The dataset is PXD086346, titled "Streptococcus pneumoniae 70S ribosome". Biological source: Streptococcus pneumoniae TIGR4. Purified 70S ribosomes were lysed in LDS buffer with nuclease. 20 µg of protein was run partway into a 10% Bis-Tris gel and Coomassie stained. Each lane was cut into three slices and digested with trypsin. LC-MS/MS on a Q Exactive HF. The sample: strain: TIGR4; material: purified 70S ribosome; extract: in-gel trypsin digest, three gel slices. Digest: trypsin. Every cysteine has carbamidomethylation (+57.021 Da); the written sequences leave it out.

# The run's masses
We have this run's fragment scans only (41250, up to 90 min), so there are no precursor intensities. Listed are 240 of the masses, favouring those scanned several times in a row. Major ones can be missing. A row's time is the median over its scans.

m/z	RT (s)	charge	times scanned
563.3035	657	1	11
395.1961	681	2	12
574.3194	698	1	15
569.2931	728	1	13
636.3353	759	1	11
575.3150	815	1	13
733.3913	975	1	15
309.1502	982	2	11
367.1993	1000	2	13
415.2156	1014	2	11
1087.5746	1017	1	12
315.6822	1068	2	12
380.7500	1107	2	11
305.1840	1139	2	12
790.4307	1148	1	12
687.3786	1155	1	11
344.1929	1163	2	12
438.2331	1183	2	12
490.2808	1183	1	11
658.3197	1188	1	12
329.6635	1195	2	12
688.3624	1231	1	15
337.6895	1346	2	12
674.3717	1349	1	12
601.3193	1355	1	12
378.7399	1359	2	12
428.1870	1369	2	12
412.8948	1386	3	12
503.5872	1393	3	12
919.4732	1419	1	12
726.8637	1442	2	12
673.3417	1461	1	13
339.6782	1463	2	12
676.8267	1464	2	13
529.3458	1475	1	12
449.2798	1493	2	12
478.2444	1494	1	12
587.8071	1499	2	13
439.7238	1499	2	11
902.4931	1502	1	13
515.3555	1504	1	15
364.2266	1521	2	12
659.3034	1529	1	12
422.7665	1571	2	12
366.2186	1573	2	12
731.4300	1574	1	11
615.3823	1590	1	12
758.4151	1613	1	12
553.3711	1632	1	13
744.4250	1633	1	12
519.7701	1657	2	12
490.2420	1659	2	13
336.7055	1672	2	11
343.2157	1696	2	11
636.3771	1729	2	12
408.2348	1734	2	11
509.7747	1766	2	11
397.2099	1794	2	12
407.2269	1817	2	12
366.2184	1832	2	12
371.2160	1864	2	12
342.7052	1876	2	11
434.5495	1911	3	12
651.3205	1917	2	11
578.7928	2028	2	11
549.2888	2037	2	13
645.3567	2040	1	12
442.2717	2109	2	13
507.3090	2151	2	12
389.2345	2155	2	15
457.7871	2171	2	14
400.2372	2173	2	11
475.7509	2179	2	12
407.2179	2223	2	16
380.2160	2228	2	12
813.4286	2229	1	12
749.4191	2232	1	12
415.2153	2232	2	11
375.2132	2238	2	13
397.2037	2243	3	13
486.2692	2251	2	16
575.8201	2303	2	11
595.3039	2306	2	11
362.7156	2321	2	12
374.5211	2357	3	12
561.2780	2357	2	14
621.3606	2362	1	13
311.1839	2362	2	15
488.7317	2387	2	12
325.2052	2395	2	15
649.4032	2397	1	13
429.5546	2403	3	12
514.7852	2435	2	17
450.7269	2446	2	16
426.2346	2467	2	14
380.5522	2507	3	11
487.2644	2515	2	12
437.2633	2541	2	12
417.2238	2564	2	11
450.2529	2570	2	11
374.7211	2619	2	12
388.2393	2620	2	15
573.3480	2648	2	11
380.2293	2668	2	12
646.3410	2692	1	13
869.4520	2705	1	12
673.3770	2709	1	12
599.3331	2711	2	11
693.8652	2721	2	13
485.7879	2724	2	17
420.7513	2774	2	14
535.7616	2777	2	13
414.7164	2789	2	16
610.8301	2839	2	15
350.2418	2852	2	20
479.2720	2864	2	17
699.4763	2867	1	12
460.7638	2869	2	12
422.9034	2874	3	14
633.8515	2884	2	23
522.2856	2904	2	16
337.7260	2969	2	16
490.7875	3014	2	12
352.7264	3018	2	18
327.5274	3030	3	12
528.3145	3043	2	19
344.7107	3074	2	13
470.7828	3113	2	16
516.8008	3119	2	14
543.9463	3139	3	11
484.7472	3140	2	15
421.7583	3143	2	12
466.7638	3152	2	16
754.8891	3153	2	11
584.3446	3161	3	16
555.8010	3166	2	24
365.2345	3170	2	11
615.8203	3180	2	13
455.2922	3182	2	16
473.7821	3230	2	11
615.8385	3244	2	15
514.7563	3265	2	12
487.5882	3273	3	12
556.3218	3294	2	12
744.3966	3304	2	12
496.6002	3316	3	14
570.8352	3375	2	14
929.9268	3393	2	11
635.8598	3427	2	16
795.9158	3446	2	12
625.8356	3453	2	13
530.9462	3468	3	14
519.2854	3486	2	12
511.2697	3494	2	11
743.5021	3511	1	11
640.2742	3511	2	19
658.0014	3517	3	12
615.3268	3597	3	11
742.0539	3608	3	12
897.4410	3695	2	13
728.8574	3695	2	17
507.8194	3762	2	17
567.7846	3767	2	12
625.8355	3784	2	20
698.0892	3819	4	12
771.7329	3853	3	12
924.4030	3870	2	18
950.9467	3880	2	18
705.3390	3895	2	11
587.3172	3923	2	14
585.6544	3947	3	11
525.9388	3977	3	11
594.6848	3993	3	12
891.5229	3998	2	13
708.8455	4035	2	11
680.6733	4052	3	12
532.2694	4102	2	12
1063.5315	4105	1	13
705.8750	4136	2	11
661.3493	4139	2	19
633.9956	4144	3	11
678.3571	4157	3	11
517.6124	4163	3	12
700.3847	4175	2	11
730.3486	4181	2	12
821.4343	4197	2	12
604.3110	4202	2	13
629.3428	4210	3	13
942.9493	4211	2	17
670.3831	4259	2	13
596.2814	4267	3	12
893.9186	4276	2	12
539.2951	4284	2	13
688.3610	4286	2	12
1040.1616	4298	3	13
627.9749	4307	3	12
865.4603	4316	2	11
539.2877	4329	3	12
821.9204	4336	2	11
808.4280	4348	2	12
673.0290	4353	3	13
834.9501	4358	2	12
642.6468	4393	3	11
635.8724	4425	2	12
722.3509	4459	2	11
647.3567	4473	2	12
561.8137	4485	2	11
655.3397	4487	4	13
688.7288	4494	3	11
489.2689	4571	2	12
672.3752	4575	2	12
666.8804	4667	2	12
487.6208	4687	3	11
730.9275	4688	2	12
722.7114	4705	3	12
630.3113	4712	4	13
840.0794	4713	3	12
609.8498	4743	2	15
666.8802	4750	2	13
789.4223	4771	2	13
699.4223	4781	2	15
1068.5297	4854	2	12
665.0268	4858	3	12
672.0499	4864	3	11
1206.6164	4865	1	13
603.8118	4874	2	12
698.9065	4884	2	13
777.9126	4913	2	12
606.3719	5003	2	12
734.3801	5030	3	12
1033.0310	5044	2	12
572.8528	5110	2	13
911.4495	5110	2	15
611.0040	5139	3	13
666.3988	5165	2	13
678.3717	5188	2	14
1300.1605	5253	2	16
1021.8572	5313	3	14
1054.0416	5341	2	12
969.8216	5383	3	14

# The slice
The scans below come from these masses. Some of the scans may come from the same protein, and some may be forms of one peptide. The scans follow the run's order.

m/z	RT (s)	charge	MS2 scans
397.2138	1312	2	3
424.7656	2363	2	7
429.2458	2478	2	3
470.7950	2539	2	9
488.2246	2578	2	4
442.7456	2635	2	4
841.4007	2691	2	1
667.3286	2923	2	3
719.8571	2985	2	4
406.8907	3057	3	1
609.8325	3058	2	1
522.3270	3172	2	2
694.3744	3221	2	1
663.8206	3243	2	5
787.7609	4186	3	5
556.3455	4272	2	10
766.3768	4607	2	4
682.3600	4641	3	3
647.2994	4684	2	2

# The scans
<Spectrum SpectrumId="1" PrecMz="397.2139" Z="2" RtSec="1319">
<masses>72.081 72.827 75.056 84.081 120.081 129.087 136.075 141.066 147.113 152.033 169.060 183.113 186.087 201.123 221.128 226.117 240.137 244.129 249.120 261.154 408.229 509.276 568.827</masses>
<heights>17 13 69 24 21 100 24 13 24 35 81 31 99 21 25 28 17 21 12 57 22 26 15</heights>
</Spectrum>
Candidates, best first: {"GQVTFNK": 0.99}
Source protein: FeS assembly protein SufB (SP_0871, A0A0H2UPP2)
What each peak is: b2 186.087, b2-NH3 169.060, y2 261.154, VT-H2O internal 183.113, y4 509.276, y1 147.113, immonium K-NH3 84.081, y3 408.229, immonium F 120.081, VT internal 201.123, y2-NH3 244.129, immonium V 72.081

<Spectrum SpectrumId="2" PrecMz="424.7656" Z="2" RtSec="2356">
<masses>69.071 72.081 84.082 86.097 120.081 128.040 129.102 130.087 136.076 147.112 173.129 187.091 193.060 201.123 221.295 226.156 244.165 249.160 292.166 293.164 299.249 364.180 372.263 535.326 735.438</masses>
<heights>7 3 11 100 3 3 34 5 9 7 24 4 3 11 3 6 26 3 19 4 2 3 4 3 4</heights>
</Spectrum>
Candidates, best first: {"ISIYKPK": 0.99}
Source protein: Serine/threonine-protein kinase StkP (stkP, Q97PA9)
What each peak is: immonium L/I 86.097, y1-H2O 129.102, y2 244.165, a2 173.129, YK internal 292.166, b2 201.123, immonium K-NH3 84.082, immonium Y 136.076, y1 147.112, y2-H2O 226.156, y1-NH3 130.087, y3 372.263, y6 735.438, y4 535.326

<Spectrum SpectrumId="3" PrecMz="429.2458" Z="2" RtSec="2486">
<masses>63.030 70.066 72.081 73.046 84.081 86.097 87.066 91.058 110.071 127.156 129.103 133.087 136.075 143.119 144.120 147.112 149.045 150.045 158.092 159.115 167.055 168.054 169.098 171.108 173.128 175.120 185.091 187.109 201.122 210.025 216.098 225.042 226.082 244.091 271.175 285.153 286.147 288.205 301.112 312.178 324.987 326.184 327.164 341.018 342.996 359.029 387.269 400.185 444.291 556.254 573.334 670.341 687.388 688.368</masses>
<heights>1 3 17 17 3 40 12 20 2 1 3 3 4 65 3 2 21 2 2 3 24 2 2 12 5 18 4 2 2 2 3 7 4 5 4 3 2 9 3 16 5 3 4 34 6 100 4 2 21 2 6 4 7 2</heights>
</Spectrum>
Candidates, best first: {"GLNEGVIR": 0.99}
Source protein: FeS assembly protein SufB (SP_0871, A0A0H2UPP2)
What each peak is: a2 143.119, immonium L/I 86.097, y4 444.291, y1 175.120, immonium V 72.081, y2 288.205, y6 687.388, y5 573.334, y6-NH3 670.341, y2-NH3 271.175, y3 387.269, NEG internal 301.112, b3 285.153, y1-NH3 158.092, NEGV internal 400.185

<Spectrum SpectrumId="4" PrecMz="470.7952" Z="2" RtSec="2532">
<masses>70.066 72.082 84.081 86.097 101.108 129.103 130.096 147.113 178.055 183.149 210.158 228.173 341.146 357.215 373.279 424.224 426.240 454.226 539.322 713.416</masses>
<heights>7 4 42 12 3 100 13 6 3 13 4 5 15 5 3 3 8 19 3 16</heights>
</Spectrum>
Candidates, best first: {"KVPENLIK": 0.90}
Source protein: Serine/threonine-protein kinase StkP (stkP, Q97PA9)
What each peak is: y1-H2O 129.103, immonium K-NH3 84.081, y6 713.416, PEN internal 341.146, immonium L/I 86.097, immonium P 70.066, y1 147.113, y6++ 357.215, b2 228.173, b2-H2O 210.158, immonium V 72.082, a1 101.108, y3 373.279

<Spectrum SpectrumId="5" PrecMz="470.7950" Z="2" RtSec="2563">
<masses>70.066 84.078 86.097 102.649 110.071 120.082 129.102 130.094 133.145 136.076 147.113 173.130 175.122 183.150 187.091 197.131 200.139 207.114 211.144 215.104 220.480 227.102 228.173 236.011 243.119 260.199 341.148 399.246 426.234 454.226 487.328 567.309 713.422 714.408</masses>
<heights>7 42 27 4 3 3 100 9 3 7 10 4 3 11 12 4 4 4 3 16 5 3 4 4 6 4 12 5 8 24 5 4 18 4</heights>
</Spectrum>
The same precursor as scan 4. Recurring here: scan 4's b2, y1 and y6.
Candidates, best first: {"KVPENLIK": 0.98}
Source protein: Serine/threonine-protein kinase StkP (stkP, Q97PA9)
What each peak is: y1-H2O 129.102, immonium L/I 86.097, y6 713.422, PEN internal 341.148, y1 147.113, immonium P 70.066, y4 487.328, b2 228.173, y2 260.199, b2-NH3 211.144

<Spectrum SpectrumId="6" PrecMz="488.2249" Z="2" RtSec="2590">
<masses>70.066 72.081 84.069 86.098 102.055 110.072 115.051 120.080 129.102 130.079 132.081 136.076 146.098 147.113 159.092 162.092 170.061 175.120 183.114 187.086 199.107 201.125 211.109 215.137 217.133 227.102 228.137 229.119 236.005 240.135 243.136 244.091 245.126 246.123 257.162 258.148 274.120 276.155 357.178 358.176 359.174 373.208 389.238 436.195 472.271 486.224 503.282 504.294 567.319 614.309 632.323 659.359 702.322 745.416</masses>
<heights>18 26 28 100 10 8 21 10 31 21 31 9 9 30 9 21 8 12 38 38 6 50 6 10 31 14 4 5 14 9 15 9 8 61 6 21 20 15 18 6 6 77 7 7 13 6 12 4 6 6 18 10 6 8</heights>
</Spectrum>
Candidates, best first: {"SWDDVPEK": 0.98}
Source protein: FeS assembly protein SufB (SP_0871, A0A0H2UPP2)
What each peak is: y3 373.208, a2 246.123, y1-H2O 129.102, y1 147.113, immonium V 72.081, y2-H2O 258.148, b2 274.120, immonium P 70.066, y2 276.155, y4 472.271, immonium E 102.055, immonium W 159.092, y7-NH3++ 436.195, y6 702.322

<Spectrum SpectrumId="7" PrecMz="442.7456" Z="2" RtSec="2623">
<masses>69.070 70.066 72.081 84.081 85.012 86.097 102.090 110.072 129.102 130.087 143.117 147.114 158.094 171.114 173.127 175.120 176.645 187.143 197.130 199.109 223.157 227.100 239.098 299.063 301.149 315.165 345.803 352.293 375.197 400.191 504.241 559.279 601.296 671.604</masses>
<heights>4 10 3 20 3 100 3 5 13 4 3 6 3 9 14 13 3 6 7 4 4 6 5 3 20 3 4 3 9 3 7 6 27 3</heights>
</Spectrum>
Candidates, best first: {"IGIPEAER": 0.99}
Source protein: FeS assembly protein SufB (SP_0871, A0A0H2UPP2)
What each peak is: immonium L/I 86.097, y5 601.296, y5++ 301.149, y1 175.120, immonium P 70.066, y3 375.197, b2 171.114, y4 504.241, a2 143.117, y1-NH3 158.094

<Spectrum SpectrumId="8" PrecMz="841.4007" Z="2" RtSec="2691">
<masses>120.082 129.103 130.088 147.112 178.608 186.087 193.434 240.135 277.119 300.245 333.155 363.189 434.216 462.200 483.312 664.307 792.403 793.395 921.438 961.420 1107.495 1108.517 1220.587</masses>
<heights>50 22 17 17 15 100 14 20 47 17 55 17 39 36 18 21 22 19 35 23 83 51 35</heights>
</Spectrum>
Candidates, best first: {"ANFEIGEEKTEASEK": 0.99}
Source protein: Serine/threonine-protein kinase StkP (stkP, Q97PA9)
What each peak is: b2 186.087, y10 1107.495, b3 333.155, immonium F 120.082, y4 434.216, b4 462.200, y8 921.438, y11 1220.587, y7 792.403, y1-H2O 129.103, y6 664.307, y3 363.189, y1-NH3 130.088, y1 147.112

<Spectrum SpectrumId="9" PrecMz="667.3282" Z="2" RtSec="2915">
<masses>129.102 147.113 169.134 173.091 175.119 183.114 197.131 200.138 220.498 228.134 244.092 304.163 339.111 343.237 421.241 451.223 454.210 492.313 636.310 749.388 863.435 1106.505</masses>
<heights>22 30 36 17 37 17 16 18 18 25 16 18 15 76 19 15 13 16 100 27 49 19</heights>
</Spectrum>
Candidates, best first: {"INNENIGQFER": 0.99}
Source protein: FeS assembly protein SufB (SP_0871, A0A0H2UPP2)
What each peak is: y5 636.310, y7 863.435, y1 175.119, y6 749.388, b2 228.134, y9 1106.505, a2 200.138, y2 304.163, NE internal 244.092, y3 451.223

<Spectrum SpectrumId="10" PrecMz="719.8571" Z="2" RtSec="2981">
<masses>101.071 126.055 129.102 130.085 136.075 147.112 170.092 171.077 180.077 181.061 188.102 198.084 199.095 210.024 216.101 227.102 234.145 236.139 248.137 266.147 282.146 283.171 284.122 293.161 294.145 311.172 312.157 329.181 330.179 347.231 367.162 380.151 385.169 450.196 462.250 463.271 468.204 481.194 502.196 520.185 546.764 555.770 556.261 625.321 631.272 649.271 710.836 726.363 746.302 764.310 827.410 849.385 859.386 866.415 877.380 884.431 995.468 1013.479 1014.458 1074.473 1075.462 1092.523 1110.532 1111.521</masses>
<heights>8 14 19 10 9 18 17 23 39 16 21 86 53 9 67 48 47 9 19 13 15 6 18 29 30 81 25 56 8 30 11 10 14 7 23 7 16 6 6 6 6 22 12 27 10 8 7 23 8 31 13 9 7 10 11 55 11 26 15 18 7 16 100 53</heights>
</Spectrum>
Candidates, best first: {"QSLPEGTTYDLSK": 0.99}
Source protein: Serine/threonine-protein kinase StkP (stkP, Q97PA9)
What each peak is: y10 1110.532, b2-H2O 198.084, b3-H2O 311.172, b2 216.101, b3 329.181, y8 884.431, PE internal 227.102, y2 234.145, y3 347.231, y5 625.321, y9 1013.479, b3-NH3 312.157, y6 726.363, y4 462.250, y10++ 555.770, a2 188.102, y1-H2O 129.102, b10-H2O 1074.473, y1 147.112, PEG internal 284.122, y10-H2O 1092.523, PEGT internal 385.169, y7 827.410, y9-H2O 995.468, y1-NH3 130.085, y8-H2O 866.415, immonium Y 136.075, a1 101.071, b10-NH3 1075.462, TTYD internal 481.194, y10-H2O++ 546.764

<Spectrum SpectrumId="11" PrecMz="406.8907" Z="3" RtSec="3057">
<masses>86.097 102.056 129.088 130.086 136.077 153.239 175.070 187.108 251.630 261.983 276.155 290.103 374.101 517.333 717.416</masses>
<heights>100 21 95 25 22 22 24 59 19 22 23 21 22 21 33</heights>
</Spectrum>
Candidates, best first: {"SSDVIAELKEK": 0.99}
Source protein: Serine/threonine-protein kinase StkP (stkP, Q97PA9)
What each peak is: immonium L/I 86.097, y6 717.416, y1-NH3 130.086, b2 175.070, y2 276.155, immonium E 102.056, y4 517.333, b3 290.103

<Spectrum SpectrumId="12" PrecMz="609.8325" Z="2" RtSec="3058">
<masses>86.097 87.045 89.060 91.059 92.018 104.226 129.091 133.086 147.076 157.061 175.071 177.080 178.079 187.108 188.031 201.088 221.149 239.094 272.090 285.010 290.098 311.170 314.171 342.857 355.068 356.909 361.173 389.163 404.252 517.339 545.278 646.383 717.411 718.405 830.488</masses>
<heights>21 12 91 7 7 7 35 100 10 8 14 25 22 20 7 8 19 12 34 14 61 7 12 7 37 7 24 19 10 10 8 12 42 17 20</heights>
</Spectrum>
Same neutral mass as scan 11, at another charge and at about the same time. The peaks in common include that scan's b2, b3, y4 and y6.
Candidates, best first: {"SSDVIAELKEK": 0.99}
Source protein: Serine/threonine-protein kinase StkP (stkP, Q97PA9)
What each peak is: b3 290.098, y6 717.411, b3-H2O 272.090, a4 361.173, immonium L/I 86.097, y7 830.488, b4 389.163, b2 175.071, y5 646.383, IAE internal 314.171, y3 404.252, a2 147.076, y4 517.339, b2-H2O 157.061

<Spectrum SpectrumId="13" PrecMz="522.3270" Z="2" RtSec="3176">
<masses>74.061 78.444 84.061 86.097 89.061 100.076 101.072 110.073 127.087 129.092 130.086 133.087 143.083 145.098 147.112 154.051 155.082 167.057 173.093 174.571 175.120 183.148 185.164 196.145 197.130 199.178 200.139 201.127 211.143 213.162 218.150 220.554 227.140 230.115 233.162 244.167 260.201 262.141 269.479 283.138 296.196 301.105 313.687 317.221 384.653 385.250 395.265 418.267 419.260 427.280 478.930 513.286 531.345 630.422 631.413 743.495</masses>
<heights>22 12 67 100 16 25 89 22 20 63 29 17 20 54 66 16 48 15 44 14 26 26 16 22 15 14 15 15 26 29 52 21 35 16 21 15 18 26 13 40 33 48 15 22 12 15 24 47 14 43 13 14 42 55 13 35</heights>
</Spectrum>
Candidates, best first: {"ATQIVLTVAK": 0.99}
Source protein: Serine/threonine-protein kinase StkP (stkP, Q97PA9)
What each peak is: immonium L/I 86.097, immonium Q 101.072, y1 147.112, y6 630.422, a2 145.098, y2 218.150, b2-H2O 155.082, y4 418.267, b2 173.093, y8-H2O++ 427.280, y5 531.345, b3-H2O 283.138, y7 743.495, y1-NH3 130.086, IV internal 213.162, y3 317.221, immonium T 74.061, TQ internal 230.115, IV-CO internal 185.164, y2-H2O 200.139, y2-NH3 201.127

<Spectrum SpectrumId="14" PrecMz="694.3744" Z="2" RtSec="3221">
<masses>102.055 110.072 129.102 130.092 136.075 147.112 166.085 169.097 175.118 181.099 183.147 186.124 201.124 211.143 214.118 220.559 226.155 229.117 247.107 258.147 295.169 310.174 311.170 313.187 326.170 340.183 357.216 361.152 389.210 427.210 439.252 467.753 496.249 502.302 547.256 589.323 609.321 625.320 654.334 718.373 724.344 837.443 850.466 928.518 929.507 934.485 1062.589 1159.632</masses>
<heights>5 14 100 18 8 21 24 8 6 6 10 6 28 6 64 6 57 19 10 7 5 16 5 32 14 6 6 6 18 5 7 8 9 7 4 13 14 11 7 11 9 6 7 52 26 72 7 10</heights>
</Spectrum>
Candidates, best first: {"VEPKPIDLGEYK": 0.99}
Source protein: FeS assembly protein SufB (SP_0871, A0A0H2UPP2)
What each peak is: y1-H2O 129.102, y8 934.485, a2 201.124, y1 147.112, b2 229.117, y2 310.174, y5 609.321, b3 326.170, PIDLGE internal 625.320, y10 1159.632, y6 724.344, y8++ 467.753, immonium Y 136.075, y9 1062.589, PIDL internal 439.252, y7 837.443, immonium E 102.055

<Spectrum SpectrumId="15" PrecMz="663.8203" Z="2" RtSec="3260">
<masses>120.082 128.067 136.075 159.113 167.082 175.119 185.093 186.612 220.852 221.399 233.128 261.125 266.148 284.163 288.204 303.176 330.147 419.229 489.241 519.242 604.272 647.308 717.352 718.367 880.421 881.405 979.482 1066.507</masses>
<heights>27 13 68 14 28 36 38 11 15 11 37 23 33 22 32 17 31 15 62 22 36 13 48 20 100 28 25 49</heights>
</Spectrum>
Candidates, best first: {"YPSVYLDGEGAR": 0.99}
Source protein: FeS assembly protein SufB (SP_0871, A0A0H2UPP2)
What each peak is: y8 880.421, immonium Y 136.075, y5 489.241, y10 1066.507, y7 717.352, PS internal 185.093, a2 233.128, y1 175.119, y6 604.272, b3-H2O 330.147, PS-H2O internal 167.082, y9 979.482, b2 261.125, y3 303.176

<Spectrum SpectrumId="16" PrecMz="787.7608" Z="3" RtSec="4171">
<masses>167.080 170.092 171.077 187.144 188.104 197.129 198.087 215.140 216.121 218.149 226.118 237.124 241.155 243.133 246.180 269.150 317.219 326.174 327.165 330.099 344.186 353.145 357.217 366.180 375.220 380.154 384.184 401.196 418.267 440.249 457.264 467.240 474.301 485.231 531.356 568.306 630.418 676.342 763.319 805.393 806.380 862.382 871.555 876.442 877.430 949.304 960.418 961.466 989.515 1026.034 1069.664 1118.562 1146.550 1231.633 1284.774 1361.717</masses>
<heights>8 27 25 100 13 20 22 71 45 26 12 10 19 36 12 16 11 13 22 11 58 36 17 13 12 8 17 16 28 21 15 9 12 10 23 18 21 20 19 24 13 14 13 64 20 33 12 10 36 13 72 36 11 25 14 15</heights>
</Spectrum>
Candidates, best first: {"QSPGAGTTYDVSKPTQIVLTVAK": 0.90}
Source protein: Serine/threonine-protein kinase StkP (stkP, Q97PA9)
What each peak is: y10 1069.664, b4-NH3 353.145, y4 418.267, y2 218.149, y5 531.356, b2-H2O 198.087, PTQ internal 327.165, PTQI internal 440.249, y6 630.418, y12 1284.774, y8 871.555, a2 188.104, PGA internal 226.118, b10-H2O 960.418, y3 317.219
Further peaks fit a co-eluting peptide: TLELEIAESDVEVK (2+, m/z 787.91): b2 215.140, y2 246.180, b4 457.264, y7 805.393, y9 989.515, y10 1118.562

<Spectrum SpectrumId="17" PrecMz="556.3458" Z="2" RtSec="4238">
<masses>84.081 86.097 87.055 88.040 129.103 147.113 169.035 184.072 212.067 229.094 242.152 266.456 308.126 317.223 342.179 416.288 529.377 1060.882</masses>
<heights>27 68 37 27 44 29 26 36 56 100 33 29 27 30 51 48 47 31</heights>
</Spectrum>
Candidates, best first: {"NNLIQIVGIK": 0.99}
Source protein: Serine/threonine-protein kinase StkP (stkP, Q97PA9)
What each peak is: b2 229.094, immonium L/I 86.097, b2-NH3 212.067, b3 342.179, y4 416.288, y5 529.377, y1-H2O 129.103, a1 87.055, IQ internal 242.152, y3 317.223, y1 147.113, immonium K-NH3 84.081

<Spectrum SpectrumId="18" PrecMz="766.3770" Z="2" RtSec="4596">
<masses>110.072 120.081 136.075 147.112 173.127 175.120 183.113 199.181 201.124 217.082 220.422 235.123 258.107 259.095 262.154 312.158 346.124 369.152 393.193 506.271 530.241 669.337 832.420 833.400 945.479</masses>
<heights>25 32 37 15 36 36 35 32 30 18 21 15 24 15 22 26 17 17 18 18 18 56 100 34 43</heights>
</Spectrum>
Candidates, best first: {"ISEEQLYYLMSR": 0.99}
Source protein: FeS assembly protein SufB (SP_0871, A0A0H2UPP2)
What each peak is: y5 669.337, y7 945.479, immonium Y 136.075, y1 175.120, a2 173.127, b2-H2O 183.113, b2 201.124, b3-H2O 312.158, y2 262.154, SE internal 217.082, y4 506.271, y3 393.193, SEE internal 346.124, EE internal 259.095

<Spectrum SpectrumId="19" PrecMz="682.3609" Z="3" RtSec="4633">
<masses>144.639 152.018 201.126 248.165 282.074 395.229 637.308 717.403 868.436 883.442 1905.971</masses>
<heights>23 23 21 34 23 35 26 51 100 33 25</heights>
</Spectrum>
Candidates, best first: {"KVTSVAMPSYIGSSLEFTK": 0.60, "another sequence or form": 0.40}
Source protein: Serine/threonine-protein kinase StkP (stkP, Q97PA9), if the peptide is right
What each peak is: y8 868.436, b7 717.403, y3 395.229, y2 248.165, VT internal 201.126

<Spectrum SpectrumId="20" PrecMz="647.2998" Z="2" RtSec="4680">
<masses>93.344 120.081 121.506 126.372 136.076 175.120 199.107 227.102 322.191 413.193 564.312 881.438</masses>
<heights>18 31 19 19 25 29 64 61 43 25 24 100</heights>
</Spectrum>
Candidates, best first: {"GEPEWMLEFR": 0.90}
Source protein: FeS assembly protein SufB (SP_0871, A0A0H2UPP2)
What each peak is: y6 881.438, EP-CO internal 199.107, EP internal 227.102, y2 322.191, immonium F 120.081, y1 175.120, y4 564.312

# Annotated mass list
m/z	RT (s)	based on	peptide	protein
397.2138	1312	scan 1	GQVTFNK	FeS assembly protein SufB (A0A0H2UPP2)
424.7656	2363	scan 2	ISIYKPK	stkP
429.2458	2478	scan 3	GLNEGVIR	FeS assembly protein SufB (A0A0H2UPP2)
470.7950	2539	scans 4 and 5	KVPENLIK	stkP
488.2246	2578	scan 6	SWDDVPEK	FeS assembly protein SufB (A0A0H2UPP2)
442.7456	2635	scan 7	IGIPEAER	FeS assembly protein SufB (A0A0H2UPP2)
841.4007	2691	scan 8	ANFEIGEEKTEASEK	stkP
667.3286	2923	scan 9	INNENIGQFER	FeS assembly protein SufB (A0A0H2UPP2)
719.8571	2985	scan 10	QSLPEGTTYDLSK	stkP
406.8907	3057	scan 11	SSDVIAELKEK	stkP
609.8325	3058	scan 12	SSDVIAELKEK	stkP
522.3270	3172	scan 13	ATQIVLTVAK	stkP
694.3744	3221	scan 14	VEPKPIDLGEYK	FeS assembly protein SufB (A0A0H2UPP2)
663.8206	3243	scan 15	YPSVYLDGEGAR	FeS assembly protein SufB (A0A0H2UPP2)
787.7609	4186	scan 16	QSPGAGTTYDVSKPTQIVLTVAK	stkP
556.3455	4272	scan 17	NNLIQIVGIK	stkP
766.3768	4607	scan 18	ISEEQLYYLMSR	FeS assembly protein SufB (A0A0H2UPP2)
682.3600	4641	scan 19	KVTSVAMPSYIGSSLEFTK (uncertain)	stkP, if the peptide is right
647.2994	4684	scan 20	GEPEWMLEFR	FeS assembly protein SufB (A0A0H2UPP2)

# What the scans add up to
- Scans 1, 3, 6, 7, 9, 14, 15, 18 and 20: 9 peptides of FeS assembly protein SufB (SP_0871, A0A0H2UPP2). These scans cover residues 6-17, 33-40, 47-56, 96-103, 111-118, 209-219, 304-315, 363-369 and 415-426 of its 470 residues.
- Scans 2, 4, 5, 8, 10, 11, 12, 13, 16 and 17: 8 peptides of Serine/threonine-protein kinase StkP (stkP, Q97PA9). These scans cover residues 390-404, 448-458, 483-505, 531-538, 555-577, 597-606 and 647-653 of its 659 residues. Scan 19 may belong here too.